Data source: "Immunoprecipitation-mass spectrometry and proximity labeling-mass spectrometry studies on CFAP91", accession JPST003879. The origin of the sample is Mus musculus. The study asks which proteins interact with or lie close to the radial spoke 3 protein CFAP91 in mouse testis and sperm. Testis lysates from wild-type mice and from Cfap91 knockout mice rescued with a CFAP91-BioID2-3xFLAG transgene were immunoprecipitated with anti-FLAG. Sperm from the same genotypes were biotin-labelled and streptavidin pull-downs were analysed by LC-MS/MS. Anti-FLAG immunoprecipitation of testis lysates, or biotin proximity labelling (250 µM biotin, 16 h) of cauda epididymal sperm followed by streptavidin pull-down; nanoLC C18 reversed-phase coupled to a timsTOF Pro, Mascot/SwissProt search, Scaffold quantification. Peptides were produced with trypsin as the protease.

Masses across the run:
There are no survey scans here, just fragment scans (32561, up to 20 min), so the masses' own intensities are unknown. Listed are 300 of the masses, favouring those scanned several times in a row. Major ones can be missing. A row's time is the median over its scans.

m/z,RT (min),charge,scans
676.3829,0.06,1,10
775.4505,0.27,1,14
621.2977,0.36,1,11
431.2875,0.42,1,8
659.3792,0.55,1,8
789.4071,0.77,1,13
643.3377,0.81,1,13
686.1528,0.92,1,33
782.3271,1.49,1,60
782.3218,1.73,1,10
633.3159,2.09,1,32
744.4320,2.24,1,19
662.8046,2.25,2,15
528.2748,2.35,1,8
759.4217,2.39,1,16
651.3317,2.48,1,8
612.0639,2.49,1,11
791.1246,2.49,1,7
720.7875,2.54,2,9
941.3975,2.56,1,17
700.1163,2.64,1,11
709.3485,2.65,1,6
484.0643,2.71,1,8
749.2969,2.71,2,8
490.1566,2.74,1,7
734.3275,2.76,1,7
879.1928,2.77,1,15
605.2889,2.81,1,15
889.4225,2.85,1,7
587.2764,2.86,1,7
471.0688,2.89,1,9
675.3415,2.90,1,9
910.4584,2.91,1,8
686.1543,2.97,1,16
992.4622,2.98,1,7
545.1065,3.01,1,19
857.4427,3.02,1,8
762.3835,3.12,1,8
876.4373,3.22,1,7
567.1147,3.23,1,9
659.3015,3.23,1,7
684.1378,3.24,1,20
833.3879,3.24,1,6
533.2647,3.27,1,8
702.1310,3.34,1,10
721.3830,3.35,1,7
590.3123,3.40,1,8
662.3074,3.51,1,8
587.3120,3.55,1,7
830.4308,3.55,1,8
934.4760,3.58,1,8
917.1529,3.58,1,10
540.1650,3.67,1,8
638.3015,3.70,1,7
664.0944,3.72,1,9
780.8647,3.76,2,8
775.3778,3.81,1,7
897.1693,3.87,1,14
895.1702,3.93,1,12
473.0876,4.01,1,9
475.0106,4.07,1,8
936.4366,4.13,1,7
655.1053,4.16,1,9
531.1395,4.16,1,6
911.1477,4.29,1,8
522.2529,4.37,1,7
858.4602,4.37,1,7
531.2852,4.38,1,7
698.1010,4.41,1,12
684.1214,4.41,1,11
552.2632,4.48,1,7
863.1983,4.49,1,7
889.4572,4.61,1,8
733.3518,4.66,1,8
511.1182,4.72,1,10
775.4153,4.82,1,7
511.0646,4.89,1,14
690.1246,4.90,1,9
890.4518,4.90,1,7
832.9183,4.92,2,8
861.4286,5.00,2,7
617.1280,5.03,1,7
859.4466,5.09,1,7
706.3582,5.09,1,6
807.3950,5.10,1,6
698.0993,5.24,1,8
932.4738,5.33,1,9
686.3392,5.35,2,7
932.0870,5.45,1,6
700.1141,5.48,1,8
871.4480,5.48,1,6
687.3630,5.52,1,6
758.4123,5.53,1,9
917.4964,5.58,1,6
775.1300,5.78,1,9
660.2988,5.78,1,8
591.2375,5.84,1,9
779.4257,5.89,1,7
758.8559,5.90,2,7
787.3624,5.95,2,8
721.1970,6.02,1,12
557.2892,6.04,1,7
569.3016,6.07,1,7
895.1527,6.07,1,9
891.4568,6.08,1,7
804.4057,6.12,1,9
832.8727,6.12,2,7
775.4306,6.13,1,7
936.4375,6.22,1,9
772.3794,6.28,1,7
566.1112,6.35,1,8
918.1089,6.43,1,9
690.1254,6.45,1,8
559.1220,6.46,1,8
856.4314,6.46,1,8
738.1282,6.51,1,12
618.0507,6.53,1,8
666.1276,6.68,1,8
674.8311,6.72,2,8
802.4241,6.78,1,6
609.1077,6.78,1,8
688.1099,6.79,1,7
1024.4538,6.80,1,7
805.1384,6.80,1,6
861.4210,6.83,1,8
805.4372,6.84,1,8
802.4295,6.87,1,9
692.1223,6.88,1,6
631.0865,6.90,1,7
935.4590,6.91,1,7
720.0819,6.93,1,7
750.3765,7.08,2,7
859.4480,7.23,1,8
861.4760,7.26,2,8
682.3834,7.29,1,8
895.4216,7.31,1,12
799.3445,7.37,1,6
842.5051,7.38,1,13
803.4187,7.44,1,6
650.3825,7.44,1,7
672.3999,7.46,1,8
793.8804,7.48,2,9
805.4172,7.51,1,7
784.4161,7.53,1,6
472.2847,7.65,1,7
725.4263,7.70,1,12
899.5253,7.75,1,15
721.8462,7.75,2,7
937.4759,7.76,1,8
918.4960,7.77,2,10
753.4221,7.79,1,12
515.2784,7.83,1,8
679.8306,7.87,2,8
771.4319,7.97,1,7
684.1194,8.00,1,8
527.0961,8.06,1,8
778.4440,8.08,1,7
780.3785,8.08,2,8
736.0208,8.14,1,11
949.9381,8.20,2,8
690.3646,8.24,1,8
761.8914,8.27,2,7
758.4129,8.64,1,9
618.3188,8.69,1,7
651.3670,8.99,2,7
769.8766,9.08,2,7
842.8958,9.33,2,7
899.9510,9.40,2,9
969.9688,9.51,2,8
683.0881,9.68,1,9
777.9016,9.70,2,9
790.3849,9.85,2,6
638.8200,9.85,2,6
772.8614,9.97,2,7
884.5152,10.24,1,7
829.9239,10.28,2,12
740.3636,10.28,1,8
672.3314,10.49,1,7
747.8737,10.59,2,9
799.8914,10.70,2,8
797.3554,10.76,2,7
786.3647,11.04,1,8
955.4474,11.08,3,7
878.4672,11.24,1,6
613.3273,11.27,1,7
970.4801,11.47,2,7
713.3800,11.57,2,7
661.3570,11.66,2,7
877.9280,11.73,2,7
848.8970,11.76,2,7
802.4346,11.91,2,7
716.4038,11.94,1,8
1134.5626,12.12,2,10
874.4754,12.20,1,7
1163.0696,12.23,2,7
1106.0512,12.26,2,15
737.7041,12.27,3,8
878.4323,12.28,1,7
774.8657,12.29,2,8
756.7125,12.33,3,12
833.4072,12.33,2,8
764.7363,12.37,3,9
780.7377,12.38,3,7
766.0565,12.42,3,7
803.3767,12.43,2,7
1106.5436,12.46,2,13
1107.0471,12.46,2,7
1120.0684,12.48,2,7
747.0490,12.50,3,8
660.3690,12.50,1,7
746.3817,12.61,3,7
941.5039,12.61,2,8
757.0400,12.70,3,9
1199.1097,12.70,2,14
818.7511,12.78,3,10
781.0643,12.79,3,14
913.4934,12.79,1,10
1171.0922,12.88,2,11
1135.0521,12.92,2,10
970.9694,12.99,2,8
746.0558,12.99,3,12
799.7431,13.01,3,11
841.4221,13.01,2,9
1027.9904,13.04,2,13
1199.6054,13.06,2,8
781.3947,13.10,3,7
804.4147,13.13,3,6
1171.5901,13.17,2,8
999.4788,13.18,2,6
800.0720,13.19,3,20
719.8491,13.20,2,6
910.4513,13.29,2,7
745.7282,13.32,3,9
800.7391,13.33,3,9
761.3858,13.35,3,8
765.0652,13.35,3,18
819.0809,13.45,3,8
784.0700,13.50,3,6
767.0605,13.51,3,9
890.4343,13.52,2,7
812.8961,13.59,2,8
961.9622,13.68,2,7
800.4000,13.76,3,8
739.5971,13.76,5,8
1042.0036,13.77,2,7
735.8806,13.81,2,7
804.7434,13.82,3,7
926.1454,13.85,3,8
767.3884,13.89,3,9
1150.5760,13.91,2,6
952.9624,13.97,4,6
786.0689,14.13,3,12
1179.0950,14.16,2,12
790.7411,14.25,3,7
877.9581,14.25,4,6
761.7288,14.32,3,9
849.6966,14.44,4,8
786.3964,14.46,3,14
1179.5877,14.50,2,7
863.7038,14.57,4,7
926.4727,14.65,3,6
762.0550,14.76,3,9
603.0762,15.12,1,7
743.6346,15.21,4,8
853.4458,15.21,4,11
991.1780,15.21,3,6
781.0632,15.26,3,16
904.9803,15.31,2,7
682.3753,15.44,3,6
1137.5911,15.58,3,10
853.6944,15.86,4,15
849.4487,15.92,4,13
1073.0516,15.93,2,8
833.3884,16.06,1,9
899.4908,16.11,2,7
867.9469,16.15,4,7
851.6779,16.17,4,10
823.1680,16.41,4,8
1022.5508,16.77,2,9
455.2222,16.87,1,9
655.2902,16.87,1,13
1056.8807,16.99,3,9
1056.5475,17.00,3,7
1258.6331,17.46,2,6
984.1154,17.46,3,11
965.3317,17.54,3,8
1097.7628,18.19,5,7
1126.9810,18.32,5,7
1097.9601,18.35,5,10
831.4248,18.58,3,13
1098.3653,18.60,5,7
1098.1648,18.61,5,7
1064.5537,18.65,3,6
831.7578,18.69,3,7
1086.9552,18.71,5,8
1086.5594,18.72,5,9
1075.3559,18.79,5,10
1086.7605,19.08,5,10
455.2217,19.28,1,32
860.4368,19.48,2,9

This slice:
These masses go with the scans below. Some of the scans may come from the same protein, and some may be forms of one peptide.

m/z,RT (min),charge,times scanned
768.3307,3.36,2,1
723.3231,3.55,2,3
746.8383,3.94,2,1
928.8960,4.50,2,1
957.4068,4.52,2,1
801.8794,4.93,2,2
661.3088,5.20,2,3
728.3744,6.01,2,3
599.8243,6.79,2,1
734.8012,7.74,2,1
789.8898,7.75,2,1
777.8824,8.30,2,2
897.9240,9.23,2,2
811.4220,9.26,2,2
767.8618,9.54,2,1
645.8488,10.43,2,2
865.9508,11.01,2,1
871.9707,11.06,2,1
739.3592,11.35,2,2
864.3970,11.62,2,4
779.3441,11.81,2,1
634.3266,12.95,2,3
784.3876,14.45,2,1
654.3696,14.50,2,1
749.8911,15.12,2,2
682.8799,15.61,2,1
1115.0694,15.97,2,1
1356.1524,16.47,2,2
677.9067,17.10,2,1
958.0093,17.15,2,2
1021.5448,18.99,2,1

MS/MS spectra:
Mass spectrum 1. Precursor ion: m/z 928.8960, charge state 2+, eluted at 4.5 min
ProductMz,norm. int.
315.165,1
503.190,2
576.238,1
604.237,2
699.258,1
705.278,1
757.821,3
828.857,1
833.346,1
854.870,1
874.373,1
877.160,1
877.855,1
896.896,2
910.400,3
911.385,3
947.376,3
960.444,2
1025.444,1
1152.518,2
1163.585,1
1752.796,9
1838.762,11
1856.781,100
Labelled peaks: precursor+ = 1856.781; y7+ = 910.400; b9+ = 947.376; y12++ = 757.821; precursor-CH4SO++ = 896.896; y9+ = 1152.518; b5+ = 503.190; b6+ = 604.237; a6+ = 576.238; b8+ = 833.346; b7+ = 705.278
Match: GEGVC[Carbamidomethyl]TTQNSQQC[Carbamidomethyl]M[Oxidation]LK
Certainty: fairly high
Runners-up: none in contention

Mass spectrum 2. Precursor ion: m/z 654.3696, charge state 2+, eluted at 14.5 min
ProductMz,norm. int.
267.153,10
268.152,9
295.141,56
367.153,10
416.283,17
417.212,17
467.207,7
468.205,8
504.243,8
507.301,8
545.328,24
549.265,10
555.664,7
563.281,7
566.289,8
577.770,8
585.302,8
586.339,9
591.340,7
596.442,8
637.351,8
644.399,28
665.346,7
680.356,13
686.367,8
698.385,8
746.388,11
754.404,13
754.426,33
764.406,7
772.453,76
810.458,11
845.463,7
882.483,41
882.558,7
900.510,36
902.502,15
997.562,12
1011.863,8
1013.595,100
Labelled peaks: y9+ = 1013.595; y7+ = 772.453; b2+ = 295.141; y8+ = 900.510; y6+ = 644.399; y5+ = 545.328; y4+ = 416.283; b6-NH3+ = 746.388; y9++ = 507.301
Match: FFIQQVEVLGK
Certainty: high
Runners-up: none in contention

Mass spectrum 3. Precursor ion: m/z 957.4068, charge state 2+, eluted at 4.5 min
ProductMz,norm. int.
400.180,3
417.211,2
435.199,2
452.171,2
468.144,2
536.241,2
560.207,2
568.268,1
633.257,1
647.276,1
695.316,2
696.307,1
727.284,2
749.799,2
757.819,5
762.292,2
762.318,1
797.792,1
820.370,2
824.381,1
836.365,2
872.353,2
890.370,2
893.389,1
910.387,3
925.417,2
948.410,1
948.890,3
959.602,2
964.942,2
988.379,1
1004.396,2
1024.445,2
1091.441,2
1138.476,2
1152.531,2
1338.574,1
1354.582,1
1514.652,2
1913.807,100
Labelled peaks: precursor+ = 1913.807; y12++ = 757.819; b4+ = 400.180; precursor-NH3++ = 948.890; b8-H2O+ = 872.353; y8+ = 1024.445; y12+ = 1514.652; b9+ = 1004.396; b10+ = 1091.441; b8+ = 890.370; y9+ = 1152.531; y5+ = 695.316; b5+ = 560.207; y11+ = 1354.582; b7+ = 762.318; y7-NH3+ = 893.389; precursor-H2O++ = 948.410
Match: [Carbamidomethyl]-GEGVC[Carbamidomethyl]TTQNSQQC[Carbamidomethyl]M[Oxidation]LK
Certainty: very low
Runners-up: none in contention

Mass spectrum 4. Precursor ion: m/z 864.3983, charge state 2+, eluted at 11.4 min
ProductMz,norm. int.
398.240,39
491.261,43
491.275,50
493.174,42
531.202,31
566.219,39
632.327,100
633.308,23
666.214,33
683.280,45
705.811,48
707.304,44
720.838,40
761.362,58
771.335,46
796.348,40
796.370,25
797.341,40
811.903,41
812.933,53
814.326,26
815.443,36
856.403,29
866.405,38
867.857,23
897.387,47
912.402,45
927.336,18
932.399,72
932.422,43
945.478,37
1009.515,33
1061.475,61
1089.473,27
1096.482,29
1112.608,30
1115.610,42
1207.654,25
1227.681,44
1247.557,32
Labelled peaks: y6+ = 632.327; y10+ = 1061.475; y7+ = 761.362; y12++ = 705.811; y9+ = 932.422; y11+ = 1247.557; b9+ = 1096.482; b6+ = 796.370
Match: VAFYWEGNEPGETTK
Certainty: fairly high
Runners-up: none in contention

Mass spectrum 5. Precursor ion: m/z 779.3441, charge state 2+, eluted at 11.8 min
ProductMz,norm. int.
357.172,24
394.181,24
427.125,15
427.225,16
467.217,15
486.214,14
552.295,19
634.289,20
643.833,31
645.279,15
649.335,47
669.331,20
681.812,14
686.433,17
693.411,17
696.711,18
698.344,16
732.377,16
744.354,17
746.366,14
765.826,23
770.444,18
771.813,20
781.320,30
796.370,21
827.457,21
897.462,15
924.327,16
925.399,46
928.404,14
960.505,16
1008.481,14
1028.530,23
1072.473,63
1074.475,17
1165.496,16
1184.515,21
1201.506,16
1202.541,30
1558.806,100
Labelled peaks: y9+ = 1072.473; y6+ = 649.335; y8+ = 925.399; b3+ = 357.172; y7+ = 796.370; y10+ = 1201.506; b4+ = 486.214
Match: [Acetyl]-SQVEFEM[Oxidation]AC[Carbamidomethyl]ASLK
Certainty: fairly high
Runners-up: none in contention

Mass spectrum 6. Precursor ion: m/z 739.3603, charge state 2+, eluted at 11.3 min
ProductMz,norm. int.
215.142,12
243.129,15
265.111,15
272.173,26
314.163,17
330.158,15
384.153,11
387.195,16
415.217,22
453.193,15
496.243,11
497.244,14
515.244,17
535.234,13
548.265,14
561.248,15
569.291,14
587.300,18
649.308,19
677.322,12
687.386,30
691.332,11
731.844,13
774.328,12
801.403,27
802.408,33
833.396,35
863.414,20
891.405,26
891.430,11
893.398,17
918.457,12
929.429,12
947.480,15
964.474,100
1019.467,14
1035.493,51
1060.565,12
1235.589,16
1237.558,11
Labelled peaks: y8+ = 964.474; y9+ = 1035.493; y7+ = 801.403; y2+ = 272.173; b8+ = 891.405; int(DVLS) = 415.217; a8+ = 863.414; y5+ = 587.300; y3+ = 387.195; y11+ = 1235.589; b2+ = 243.129; y5-H2O+ = 569.291; b6+ = 677.322; b7-H2O+ = 774.328; a2+ = 215.142; b5-H2O+ = 496.243
Match: EIAEAYDVLSDPR
Certainty: high
Runners-up: none in contention

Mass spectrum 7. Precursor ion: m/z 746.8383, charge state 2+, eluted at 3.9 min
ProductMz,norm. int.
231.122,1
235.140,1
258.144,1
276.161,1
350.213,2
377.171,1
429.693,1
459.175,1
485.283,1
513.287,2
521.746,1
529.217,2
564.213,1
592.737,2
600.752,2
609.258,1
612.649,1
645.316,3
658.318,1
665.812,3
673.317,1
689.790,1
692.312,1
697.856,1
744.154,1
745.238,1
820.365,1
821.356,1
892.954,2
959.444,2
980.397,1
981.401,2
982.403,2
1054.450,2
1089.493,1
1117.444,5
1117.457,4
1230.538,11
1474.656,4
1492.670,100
Labelled peaks: precursor+ = 1492.670; y10+ = 1230.538; y9+ = 1117.457; a5+ = 645.316; b8+ = 959.444; b4+ = 513.287; b10-NH3++ = 600.752; y7+ = 820.365; y8+ = 980.397; y2-H2O+ = 258.144; a4+ = 485.283; y6+ = 692.312; b7++ = 429.693; b10++ = 609.258; a2+ = 235.140; b5+ = 673.317
Match: YVLHC[Carbamidomethyl]QGTEEEK
Certainty: high
Runners-up: none in contention

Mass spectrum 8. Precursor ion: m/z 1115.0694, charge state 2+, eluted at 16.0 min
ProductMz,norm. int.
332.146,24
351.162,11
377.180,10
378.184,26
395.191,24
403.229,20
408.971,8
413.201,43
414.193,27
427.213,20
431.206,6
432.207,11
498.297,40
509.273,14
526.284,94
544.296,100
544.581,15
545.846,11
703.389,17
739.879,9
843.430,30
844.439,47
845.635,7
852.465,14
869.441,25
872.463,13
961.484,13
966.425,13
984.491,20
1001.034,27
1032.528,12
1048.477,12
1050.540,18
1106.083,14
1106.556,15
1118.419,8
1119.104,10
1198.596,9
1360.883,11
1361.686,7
Labelled peaks: b5+ = 544.296; b5-H2O+ = 526.284; b4-H2O+ = 413.201; y15++ = 843.430; y18++ = 1001.034; y19++ = 1050.540; y6+ = 703.389; precursor-NH3++ = 1106.556; precursor-H2O++ = 1106.083; y8+ = 961.484; y9+ = 1032.528; b4+ = 431.206
Match: EVTTIPDITNIAEENVTEIK
Certainty: fairly high
Runners-up: none in contention

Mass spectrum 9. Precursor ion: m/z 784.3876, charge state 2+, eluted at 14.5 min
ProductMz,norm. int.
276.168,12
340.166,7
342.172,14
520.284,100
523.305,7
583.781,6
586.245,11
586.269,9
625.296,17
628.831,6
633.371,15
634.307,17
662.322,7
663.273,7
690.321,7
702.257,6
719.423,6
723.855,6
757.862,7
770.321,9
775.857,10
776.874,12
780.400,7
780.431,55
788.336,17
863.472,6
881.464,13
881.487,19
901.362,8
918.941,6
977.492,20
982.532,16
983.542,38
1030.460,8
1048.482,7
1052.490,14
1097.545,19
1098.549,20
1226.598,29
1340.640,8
Labelled peaks: y4+ = 520.284; y6+ = 780.431; y10+ = 1226.598; y9+ 13C = 1098.549; y7+ = 881.487; y9+ = 1097.545; b7+ = 788.336; y8+ = 982.532; y5+ = 633.371; b3+ = 342.172; y2+ = 276.168; b5+ = 586.245; b7-H2O+ = 770.321; b9-H2O+ = 1030.460; y11+ = 1340.640; y11-NH3++ = 662.322; b9+ = 1048.482; y7-H2O+ = 863.472
Match: NLNEDTTFLPFTR
Certainty: high
Runners-up: none in contention

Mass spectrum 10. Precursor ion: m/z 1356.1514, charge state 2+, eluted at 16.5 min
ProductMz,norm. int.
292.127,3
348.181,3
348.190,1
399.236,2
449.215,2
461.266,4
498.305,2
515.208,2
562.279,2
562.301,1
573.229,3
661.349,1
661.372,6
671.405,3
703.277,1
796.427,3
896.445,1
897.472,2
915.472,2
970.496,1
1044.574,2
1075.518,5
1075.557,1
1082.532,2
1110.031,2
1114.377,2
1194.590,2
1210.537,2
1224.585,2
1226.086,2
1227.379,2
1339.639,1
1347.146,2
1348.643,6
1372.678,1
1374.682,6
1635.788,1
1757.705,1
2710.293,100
Labelled peaks: precursor+ = 2710.293; b5+ = 661.372; y9+ = 1075.518; y4+ = 461.266; y6+ = 671.405; b3+ = 449.215; precursor-NH3++ = 1347.146; y20++ = 1224.585; y8-H2O+ = 897.472; y8+ = 915.472; y3+ = 348.190; y12+ = 1372.678; b4+ = 562.301; b13+ = 1635.788
Match: YVWLVYEQEQPLSC[Carbamidomethyl]DEPILSNK via the M+1 peak
Certainty: medium
Runners-up: YVWLVYEQ[Deamidated]EQPLSC[Carbamidomethyl]DEPILSNK (very low)
The 1 Da shift has two readings: isotope or deamidation.

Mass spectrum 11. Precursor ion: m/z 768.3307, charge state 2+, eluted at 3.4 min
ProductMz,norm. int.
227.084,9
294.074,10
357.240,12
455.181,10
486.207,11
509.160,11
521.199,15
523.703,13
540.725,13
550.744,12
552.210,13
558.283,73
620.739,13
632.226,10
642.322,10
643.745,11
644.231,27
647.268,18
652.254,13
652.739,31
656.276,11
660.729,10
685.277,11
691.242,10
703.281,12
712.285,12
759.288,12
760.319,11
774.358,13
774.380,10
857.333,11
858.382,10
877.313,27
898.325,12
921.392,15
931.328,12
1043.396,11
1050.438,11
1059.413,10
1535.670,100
Labelled peaks: y5+ = 558.283; b7+ = 877.313; y11++ = 647.268; y8+ = 921.392; y7+ = 774.358; y12-NH3++ = 703.281; b4+ = 486.207; y9+ = 1050.438
Match: LEENEM[Oxidation]DTPANEK
Certainty: high
Runners-up: none in contention

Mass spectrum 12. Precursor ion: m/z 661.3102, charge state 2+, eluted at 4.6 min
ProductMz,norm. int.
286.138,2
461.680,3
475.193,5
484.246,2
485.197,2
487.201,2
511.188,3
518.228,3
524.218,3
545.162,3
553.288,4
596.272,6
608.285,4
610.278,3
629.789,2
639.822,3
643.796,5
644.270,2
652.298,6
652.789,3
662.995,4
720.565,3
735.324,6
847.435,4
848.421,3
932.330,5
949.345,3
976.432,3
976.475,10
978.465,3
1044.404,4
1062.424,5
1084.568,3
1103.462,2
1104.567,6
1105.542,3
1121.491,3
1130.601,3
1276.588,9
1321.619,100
Labelled peaks: precursor+ = 1321.619; y8+ = 976.475; y9+ = 1104.567; precursor-H2O++ = 652.298; b7-NH3+ = 932.330; b3+ = 475.193; b8+ = 1062.424; y7+ = 847.435; b8-H2O+ = 1044.404; b7+ = 949.345
Match: [Carbamidomethyl]-C[Carbamidomethyl]KEENC[Carbamidomethyl]AILK
Certainty: fairly high
Runners-up: none in contention

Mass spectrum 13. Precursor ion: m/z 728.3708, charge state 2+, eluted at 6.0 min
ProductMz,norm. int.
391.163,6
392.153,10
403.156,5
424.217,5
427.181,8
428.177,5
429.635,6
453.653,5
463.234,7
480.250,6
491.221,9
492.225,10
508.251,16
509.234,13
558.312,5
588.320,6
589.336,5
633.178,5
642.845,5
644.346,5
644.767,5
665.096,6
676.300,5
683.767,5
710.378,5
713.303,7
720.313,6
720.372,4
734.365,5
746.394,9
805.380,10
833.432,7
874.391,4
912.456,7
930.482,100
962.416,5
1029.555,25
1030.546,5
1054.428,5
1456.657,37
Labelled peaks: y10+ = 930.482; y11+ = 1029.555; b6-H2O+ = 508.251; y8+ = 746.394; y9+ = 833.432; y10-H2O+ = 912.456; y14++ = 642.845
Match: [Carbamidomethyl]-GGPASVPSASPGTSVK
Certainty: very low
Runners-up: none in contention

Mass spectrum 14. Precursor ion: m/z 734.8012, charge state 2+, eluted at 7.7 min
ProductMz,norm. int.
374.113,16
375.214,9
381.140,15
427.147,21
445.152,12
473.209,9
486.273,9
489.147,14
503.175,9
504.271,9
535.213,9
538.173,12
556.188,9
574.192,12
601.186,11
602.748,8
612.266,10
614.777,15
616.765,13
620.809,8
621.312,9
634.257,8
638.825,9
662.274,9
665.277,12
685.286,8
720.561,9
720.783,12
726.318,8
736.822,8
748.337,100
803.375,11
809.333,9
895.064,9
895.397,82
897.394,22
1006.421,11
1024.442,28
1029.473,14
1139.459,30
Labelled peaks: y6+ = 748.337; y7+ = 895.397; y9+ = 1139.459; y8+ = 1024.442; b4-H2O+ = 427.147; b4+ = 445.152; b5+ = 574.192; y8-H2O+ = 1006.421; y3+ = 375.214; y4+ = 504.271; b5-H2O+ = 556.188
Match: EAEDEFDEEDIK
Certainty: fairly high
Runners-up: none in contention

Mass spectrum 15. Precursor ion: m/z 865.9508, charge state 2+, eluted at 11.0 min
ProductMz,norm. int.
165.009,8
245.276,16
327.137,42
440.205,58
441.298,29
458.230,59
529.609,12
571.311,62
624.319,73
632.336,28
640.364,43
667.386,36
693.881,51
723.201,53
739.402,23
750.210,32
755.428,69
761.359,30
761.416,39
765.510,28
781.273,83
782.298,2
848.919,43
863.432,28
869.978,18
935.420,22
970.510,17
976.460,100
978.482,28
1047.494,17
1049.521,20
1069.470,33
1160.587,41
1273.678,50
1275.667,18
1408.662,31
Labelled peaks: y8+ = 976.460; b7+ = 755.428; b5+ = 571.311; b4+ = 458.230; y12++ = 693.881; y11+ = 1273.678; y10+ = 1160.587; y5+ = 632.336; b9+ = 970.510; y9+ = 1047.494
Match: NETIILANTENTELR
Certainty: high
Runners-up: none in contention

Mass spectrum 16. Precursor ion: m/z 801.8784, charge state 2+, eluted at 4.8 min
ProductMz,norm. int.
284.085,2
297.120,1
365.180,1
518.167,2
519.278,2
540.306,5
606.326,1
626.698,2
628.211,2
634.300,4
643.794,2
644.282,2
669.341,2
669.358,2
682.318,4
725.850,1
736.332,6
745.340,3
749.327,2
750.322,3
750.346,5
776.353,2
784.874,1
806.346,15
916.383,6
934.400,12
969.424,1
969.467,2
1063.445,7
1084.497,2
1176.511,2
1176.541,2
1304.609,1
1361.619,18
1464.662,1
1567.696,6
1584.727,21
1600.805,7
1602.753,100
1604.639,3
Labelled peaks: precursor+ = 1602.753; y13+ = 1361.619; y8+ = 806.346; y9+ = 934.400; y10+ = 1063.445; y14-H2O++ = 736.332; y9-H2O+ = 916.383; b5+ = 540.306; y6+ = 634.300; y14++ = 745.340; y11+ = 1176.541; y7+ = 749.327; b10+ = 1084.497; b6+ = 669.358; b9+ = 969.467; y12-H2O++ = 643.794; y5+ = 519.278; y12-NH3++ = 644.282; y12+ = 1304.609
Match: LQGQLEQGDDTAAEK
Certainty: high
Runners-up: none in contention

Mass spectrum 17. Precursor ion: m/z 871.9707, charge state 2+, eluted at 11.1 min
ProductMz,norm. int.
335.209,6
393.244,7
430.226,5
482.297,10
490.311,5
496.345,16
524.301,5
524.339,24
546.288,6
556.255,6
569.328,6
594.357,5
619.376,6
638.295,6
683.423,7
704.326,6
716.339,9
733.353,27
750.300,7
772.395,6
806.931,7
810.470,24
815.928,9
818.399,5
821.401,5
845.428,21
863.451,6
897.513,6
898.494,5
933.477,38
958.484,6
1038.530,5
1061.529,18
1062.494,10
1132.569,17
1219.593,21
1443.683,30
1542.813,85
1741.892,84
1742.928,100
Labelled peaks: precursor+ = 1742.928; y15+ = 1542.813; y9+ = 933.477; y7+ = 733.353; b5+ = 524.339; b8+ = 810.470; y12+ = 1219.593; y10+ = 1061.529; y11+ = 1132.569; a5+ = 496.345; int(PLLSA) = 482.297; y7-NH3+ = 716.339; y16-NH3++ = 806.931; b4-H2O+ = 393.244; b9+ = 897.513; precursor-NH3++ = 863.451
Match: ISPLLSAQSISTGNQAR
Certainty: fairly high
Runners-up: none in contention

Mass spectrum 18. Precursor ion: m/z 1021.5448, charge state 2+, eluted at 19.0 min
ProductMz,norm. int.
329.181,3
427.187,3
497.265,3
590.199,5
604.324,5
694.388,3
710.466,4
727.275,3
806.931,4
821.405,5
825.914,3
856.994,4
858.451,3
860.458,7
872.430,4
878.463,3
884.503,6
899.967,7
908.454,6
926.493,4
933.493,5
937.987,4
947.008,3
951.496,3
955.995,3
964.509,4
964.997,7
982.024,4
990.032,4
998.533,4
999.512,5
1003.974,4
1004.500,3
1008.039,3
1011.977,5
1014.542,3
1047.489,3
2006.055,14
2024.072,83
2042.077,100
Labelled peaks: none
Match: no peptide assigned

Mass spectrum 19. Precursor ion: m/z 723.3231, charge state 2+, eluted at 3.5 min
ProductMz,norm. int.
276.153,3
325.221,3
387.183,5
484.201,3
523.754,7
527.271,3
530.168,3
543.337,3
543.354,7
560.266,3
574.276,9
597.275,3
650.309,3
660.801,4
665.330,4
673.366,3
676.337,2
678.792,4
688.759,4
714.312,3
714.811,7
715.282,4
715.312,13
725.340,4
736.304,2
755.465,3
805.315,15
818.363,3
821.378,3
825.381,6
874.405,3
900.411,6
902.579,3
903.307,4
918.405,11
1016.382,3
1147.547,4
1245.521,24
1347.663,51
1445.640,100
Labelled peaks: precursor+ = 1445.640; y10+ = 1245.521; y7-H3PO4+ = 805.315; y8-H3PO4+ = 918.405; y10-H3PO4++ = 574.276; precursor-NH3++ = 714.811; y9-H3PO4++ = 523.754; b5+ = 543.354; b7+ = 825.381; y3-H2O+ = 387.183; y10-H3PO4+ = 1147.547; y7+ = 903.307; y8+ = 1016.382; precursor-H2O++ = 714.312; y2+ = 276.153; y6+ = 736.304
Match: TVTKLS[Phospho]DSEEEK
Certainty: high
Runners-up: none in contention

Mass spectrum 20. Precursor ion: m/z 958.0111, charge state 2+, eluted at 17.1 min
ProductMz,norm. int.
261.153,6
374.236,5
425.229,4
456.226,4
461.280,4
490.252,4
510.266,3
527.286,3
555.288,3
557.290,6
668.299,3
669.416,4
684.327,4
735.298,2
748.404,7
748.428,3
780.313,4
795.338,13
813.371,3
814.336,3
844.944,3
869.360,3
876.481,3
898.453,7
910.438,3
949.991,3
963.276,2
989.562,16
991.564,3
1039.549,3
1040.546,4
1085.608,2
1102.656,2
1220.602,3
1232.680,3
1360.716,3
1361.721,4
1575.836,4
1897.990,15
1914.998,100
Labelled peaks: y10+ = 989.562; y3+ = 261.153; y4+ = 374.236; b6+ = 684.327; y5+ = 461.280; y13+ 13C = 1361.721; b4+ = 456.226; y9+ = 876.481; y8+ = 748.428; b7+ = 813.371; b9+ = 1039.549; y13+ = 1360.716; b5+ = 555.288; y11+ = 1102.656; y11-NH3+ = 1085.608
Match: LNNNVEELLQSSLSLGGK
Certainty: high
Runners-up: none in contention

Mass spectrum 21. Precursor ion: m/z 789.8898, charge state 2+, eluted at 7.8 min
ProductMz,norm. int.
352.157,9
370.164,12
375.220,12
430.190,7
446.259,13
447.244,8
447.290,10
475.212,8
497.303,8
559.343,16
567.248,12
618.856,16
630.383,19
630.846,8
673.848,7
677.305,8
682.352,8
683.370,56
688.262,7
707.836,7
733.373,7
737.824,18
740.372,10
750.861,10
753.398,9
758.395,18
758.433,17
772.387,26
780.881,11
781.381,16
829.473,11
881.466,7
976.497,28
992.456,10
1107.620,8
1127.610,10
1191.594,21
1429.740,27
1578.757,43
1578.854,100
Labelled peaks: y9+ = 976.497; y11+ = 1191.594; y6+ = 630.383; y7+ = 758.433; y5+ = 559.343; precursor-NH3++ = 781.381; y4+ = 446.259; b4-H2O+ = 370.164; y3+ = 375.220; y8+ = 829.473; precursor-H2O++ = 780.881; b5+ = 475.212; y13++ = 682.352
Match: [Carbamidomethyl]-GTTASQM[Oxidation]AQALALDK
Certainty: medium
Runners-up: none in contention

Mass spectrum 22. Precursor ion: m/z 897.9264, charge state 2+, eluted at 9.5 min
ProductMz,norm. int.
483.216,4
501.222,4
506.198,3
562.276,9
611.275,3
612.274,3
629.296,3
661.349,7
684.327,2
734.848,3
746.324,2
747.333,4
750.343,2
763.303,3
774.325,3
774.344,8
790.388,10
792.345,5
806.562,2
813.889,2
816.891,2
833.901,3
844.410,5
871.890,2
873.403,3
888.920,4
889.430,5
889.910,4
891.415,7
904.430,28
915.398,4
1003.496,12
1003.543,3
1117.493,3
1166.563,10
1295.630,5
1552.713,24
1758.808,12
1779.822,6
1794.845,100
Labelled peaks: precursor+ = 1794.845; y8+ = 904.430; y14+ = 1552.713; y9+ = 1003.496; y7+ = 790.388; y10+ = 1166.563; y5+ = 562.276; b7-H2O+ = 774.344; b8+ = 891.415; y6+ = 661.349; b7+ = 792.345; b5-H2O+ = 483.216; b5+ = 501.222; precursor-H2O++ = 888.920; b8-H2O+ = 873.403; b6-H2O+ = 611.275
Match: EISGNQYVNEVTNAEK
Certainty: high
Runners-up: none in contention

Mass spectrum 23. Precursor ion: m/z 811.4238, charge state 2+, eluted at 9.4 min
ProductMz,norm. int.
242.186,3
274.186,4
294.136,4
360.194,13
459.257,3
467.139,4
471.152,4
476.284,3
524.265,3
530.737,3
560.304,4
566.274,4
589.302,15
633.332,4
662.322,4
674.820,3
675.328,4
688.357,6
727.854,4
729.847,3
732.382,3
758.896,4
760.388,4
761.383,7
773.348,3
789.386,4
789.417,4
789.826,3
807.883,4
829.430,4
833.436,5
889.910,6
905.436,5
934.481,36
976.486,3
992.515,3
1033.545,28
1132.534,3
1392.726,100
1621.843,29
Labelled peaks: y13+ = 1392.726; y9+ = 934.481; precursor+ = 1621.843; y10+ = 1033.545; b5+ = 589.302; b6+ = 688.357; y8+ = 833.436; int(PYVVT) = 560.304; b7+ = 789.417; int(PYVV) = 459.257; y14++ = 732.382
Match: [Carbamidomethyl]-TAPYVVTGSVDQTVK
Certainty: low
Runners-up: none in contention

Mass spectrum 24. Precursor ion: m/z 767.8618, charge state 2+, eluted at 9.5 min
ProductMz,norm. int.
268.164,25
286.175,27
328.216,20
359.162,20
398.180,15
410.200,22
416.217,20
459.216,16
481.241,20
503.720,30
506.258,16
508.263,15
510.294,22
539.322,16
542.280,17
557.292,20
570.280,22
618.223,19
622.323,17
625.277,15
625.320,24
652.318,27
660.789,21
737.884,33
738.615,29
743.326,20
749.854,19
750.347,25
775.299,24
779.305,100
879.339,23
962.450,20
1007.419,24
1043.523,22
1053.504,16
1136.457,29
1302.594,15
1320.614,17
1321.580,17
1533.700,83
Labelled peaks: y7+ = 779.305; y10+ = 1136.457; b3+ = 286.175; b3-H2O+ = 268.164; b6-H2O+ = 625.320; y9+ = 1007.419; b5-H2O+ = 510.294; y12++ = 660.789; y12+ = 1320.614; y12-H2O+ = 1302.594; y11++ = 625.277
Match: ITALEDISTEDGDR
Certainty: fairly high
Runners-up: none in contention

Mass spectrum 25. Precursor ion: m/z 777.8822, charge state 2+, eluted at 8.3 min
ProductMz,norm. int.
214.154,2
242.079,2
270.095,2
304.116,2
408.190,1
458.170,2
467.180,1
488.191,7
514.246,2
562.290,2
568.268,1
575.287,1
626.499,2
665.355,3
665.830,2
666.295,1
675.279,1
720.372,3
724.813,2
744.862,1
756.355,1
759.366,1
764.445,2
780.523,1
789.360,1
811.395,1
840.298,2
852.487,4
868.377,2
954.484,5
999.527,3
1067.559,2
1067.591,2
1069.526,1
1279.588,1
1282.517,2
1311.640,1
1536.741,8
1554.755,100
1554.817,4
Labelled peaks: precursor+ = 1554.755; b4+ = 488.191; y9+ = 954.484; y13++ = 720.372; y6+ = 665.355; y10+ = 1067.559; y12+ = 1311.640; b7+ = 789.360
Match: DKEDLSTTNSGLFK
Certainty: fairly high
Runners-up: none in contention

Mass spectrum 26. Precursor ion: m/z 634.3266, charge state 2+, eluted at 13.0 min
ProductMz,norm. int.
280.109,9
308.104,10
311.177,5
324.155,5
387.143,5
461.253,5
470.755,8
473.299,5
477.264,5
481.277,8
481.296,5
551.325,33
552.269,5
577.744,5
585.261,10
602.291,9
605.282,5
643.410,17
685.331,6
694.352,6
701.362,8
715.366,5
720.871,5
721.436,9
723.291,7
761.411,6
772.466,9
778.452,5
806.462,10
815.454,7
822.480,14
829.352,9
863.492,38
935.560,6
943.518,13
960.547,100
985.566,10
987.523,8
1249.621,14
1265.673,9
Labelled peaks: y9+ = 960.547; y8+ = 863.492; y6+ = 643.410; y9-NH3+ = 943.518; b2+ = 308.104; int(PGYGIN) = 602.291; a2+ = 280.109; y4+ = 473.299; b3-H2O+ = 387.143
Match: C[Carbamidomethyl]FPGYGINVLK
Certainty: high
Runners-up: none in contention

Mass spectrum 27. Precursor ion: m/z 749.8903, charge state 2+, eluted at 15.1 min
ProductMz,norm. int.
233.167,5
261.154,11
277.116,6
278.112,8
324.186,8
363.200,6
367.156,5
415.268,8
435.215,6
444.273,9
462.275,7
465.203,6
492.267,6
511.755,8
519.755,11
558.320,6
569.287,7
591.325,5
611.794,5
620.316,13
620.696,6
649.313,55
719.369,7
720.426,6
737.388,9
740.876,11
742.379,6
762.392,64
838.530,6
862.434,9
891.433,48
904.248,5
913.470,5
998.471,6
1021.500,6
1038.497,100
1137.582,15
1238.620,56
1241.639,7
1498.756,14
Labelled peaks: y9+ = 1038.497; y7+ = 762.392; y11+ = 1238.620; y6+ = 649.313; y8+ = 891.433; y10+ = 1137.582; precursor-H2O++ = 740.876; y9++ = 519.755; b2+ = 261.154; b6+ = 737.388; b6-H2O+ = 719.369; y10++ = 569.287; int(FE) = 277.116; a2+ = 233.167
Match: FITVFELTNSAEK
Certainty: high
Runners-up: none in contention

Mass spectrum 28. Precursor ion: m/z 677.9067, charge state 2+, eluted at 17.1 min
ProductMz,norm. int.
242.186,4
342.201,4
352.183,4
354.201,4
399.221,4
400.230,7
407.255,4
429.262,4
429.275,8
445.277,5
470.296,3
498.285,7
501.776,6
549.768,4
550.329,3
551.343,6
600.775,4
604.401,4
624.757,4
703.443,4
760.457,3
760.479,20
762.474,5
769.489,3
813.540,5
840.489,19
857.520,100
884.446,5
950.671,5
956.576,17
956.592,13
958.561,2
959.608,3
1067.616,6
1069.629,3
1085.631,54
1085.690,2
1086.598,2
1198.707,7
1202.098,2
Labelled peaks: y7+ = 857.520; y9+ = 1085.631; y6+ = 760.479; y7-NH3+ = 840.489; y8+ = 956.592; b4+ = 498.285; y10+ = 1198.707; b9+ = 1067.616; a2+ = 242.186; b3+ = 399.221; int(LEV) = 342.201; y7++ = 429.262; y4+ = 550.329; a4+ = 470.296
Match: [Carbamidomethyl]-VLEVPPIVYLR
Certainty: fairly high
Runners-up: none in contention

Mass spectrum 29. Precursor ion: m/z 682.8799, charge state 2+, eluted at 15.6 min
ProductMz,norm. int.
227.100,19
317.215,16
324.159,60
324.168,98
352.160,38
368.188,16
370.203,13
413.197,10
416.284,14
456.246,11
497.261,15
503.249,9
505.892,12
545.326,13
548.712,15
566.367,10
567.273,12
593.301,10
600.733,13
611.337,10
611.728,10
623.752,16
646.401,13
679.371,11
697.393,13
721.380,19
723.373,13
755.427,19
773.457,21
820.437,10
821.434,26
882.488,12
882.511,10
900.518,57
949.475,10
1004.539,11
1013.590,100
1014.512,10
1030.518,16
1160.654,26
Against scan 2, this peptide measures about 57.02 Da heavier. Recurring here: that scan's y4+, y5+, y8+ and y9+. Moved by the same mass: scan 2's b2+ to 352.160.
Labelled peaks: y9+ = 1013.590; a2+ = 324.168; y8+ = 900.518; b2+ = 352.160; y10+ = 1160.654; y7-NH3+ = 755.427; b5+ = 721.380; b8-H2O+ = 1030.518; y3+ = 317.215; y4+ = 416.284; y5+ = 545.326; y8-H2O+ = 882.511; b7+ = 949.475; b4+ = 593.301; b6+ = 820.437
Match: [Carbamidomethyl]-FFIQQVEVLGK
Certainty: fairly high
Runners-up: none in contention

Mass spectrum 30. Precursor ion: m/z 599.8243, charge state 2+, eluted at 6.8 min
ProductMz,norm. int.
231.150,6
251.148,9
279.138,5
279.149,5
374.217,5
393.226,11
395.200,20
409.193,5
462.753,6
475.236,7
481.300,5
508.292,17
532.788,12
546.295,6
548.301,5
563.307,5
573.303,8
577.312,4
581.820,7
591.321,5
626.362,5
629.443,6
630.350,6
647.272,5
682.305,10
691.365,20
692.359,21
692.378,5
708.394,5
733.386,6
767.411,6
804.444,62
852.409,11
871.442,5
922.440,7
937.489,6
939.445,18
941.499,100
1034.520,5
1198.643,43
Labelled peaks: y8+ = 941.499; y7+ = 804.444; precursor+ = 1198.643; b3+ = 395.200; y6+ = 691.365; b8+ = 939.445; b4+ = 508.292; b7+ = 852.409; int(IH) = 251.148; b8-NH3+ = 922.440; precursor-NH3++ = 591.321; b9-H2O+ = 1034.520
Match: [Carbamidomethyl]-SIHLTQDSLK
Certainty: medium
Runners-up: none in contention

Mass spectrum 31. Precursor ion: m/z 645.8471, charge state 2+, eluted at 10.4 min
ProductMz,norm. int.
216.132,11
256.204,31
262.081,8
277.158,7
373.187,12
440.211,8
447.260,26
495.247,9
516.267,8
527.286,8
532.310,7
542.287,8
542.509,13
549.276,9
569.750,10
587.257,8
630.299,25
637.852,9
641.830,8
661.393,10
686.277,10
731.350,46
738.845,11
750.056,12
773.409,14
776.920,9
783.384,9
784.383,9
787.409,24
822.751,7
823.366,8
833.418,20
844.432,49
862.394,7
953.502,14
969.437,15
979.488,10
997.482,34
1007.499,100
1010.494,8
Labelled peaks: y8+ = 1007.499; y7+ = 844.432; y6+ = 731.350; a2+ = 256.204; b3+ = 447.260; y5+ = 630.299; b5+ = 661.393; y8-H2O++ = 495.247
Match: [Carbamidomethyl]-ILYLTPEQEK
Certainty: low
Runners-up: none in contention

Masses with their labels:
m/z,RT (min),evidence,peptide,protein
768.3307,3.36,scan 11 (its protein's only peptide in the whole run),LEENEM[Oxidation]DTPANEK,Eqtn (rests on one peptide)
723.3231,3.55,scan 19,TVTKLS[Phospho]DSEEEK,Cabs1
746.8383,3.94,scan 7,YVLHC[Carbamidomethyl]QGTEEEK,Etf1
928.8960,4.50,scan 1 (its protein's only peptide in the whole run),GEGVC[Carbamidomethyl]TTQNSQQC[Carbamidomethyl]M[Oxidation]LK,Acrv1 (rests on one peptide)
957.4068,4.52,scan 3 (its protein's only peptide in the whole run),[Carbamidomethyl]-GEGVC[Carbamidomethyl]TTQNSQQC[Carbamidomethyl]M[Oxidation]LK (only a guess),"Acrv1, if the peptide is right (rests on one peptide)"
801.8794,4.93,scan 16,LQGQLEQGDDTAAEK,Abcf1
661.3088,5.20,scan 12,[Carbamidomethyl]-C[Carbamidomethyl]KEENC[Carbamidomethyl]AILK,Thop1
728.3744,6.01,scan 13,[Carbamidomethyl]-GGPASVPSASPGTSVK (only a guess),"Dync1li2, if the peptide is right"
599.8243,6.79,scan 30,[Carbamidomethyl]-SIHLTQDSLK (uncertain),"Zpbp, if the peptide is right"
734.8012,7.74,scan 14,EAEDEFDEEDIK,Pdcl2
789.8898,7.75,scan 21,[Carbamidomethyl]-GTTASQM[Oxidation]AQALALDK (uncertain),"Serpinb6, if the peptide is right"
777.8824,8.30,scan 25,DKEDLSTTNSGLFK,Cabs1
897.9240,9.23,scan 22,EISGNQYVNEVTNAEK,Pdcl2
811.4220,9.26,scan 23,[Carbamidomethyl]-TAPYVVTGSVDQTVK (only a guess),"Pafah1b1, if the peptide is right"
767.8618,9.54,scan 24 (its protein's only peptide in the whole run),ITALEDISTEDGDR,Zw10 (rests on one peptide)
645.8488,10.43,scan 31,[Carbamidomethyl]-ILYLTPEQEK (only a guess),"Etf1, if the peptide is right"
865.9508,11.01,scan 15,NETIILANTENTELR,Twf1
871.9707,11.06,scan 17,ISPLLSAQSISTGNQAR,Acrbp
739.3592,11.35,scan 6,EIAEAYDVLSDPR,Dnajb1
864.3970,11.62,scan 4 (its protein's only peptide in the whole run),VAFYWEGNEPGETTK,Acss2 (rests on one peptide)
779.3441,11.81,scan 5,[Acetyl]-SQVEFEM[Oxidation]AC[Carbamidomethyl]ASLK,Dbil5
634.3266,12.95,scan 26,C[Carbamidomethyl]FPGYGINVLK,Zpbp
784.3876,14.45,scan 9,NLNEDTTFLPFTR,Thop1
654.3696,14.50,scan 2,FFIQQVEVLGK,Zpbp
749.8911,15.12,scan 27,FITVFELTNSAEK,Cabs1
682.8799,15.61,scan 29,[Carbamidomethyl]-FFIQQVEVLGK,Zpbp
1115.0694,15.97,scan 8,EVTTIPDITNIAEENVTEIK,Cabs1
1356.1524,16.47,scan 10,YVWLVYEQEQPLSC[Carbamidomethyl]DEPILSNK via the M+1 peak (uncertain),Pebp1
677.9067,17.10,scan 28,[Carbamidomethyl]-VLEVPPIVYLR,Acot7
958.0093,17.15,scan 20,LNNNVEELLQSSLSLGGK,Acrbp
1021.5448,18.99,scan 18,unknown,-

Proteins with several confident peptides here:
- Scans 2, 26 and 29: 2 peptides of Zona pellucida-binding protein 1 (Zpbp, Q62522). These scans cover residues 268-278 and 301-311 of its 350 residues. Scan 30 may belong here too.
- Scans 8, 19, 25 and 27: 4 peptides of Calcium-binding and spermatid-specific protein 1 (Cabs1, Q8C633). These scans cover residues 219-238, 248-272 and 367-380 of its 391 residues.
- Scans 9 and 12: 2 peptides of Thimet oligopeptidase (Thop1, Q8C1A5). These scans cover residues 181-193 and 248-257 of its 687 residues.
- Scans 14 and 22: 2 peptides of Phosducin-like protein 2 (Pdcl2, Q78Y63). These scans cover residues 56-67 and 94-109 of its 240 residues.
- Scans 17 and 20: 2 peptides of Acrosin-binding protein (Acrbp, Q3V140). These scans cover residues 171-188 and 402-418 of its 540 residues.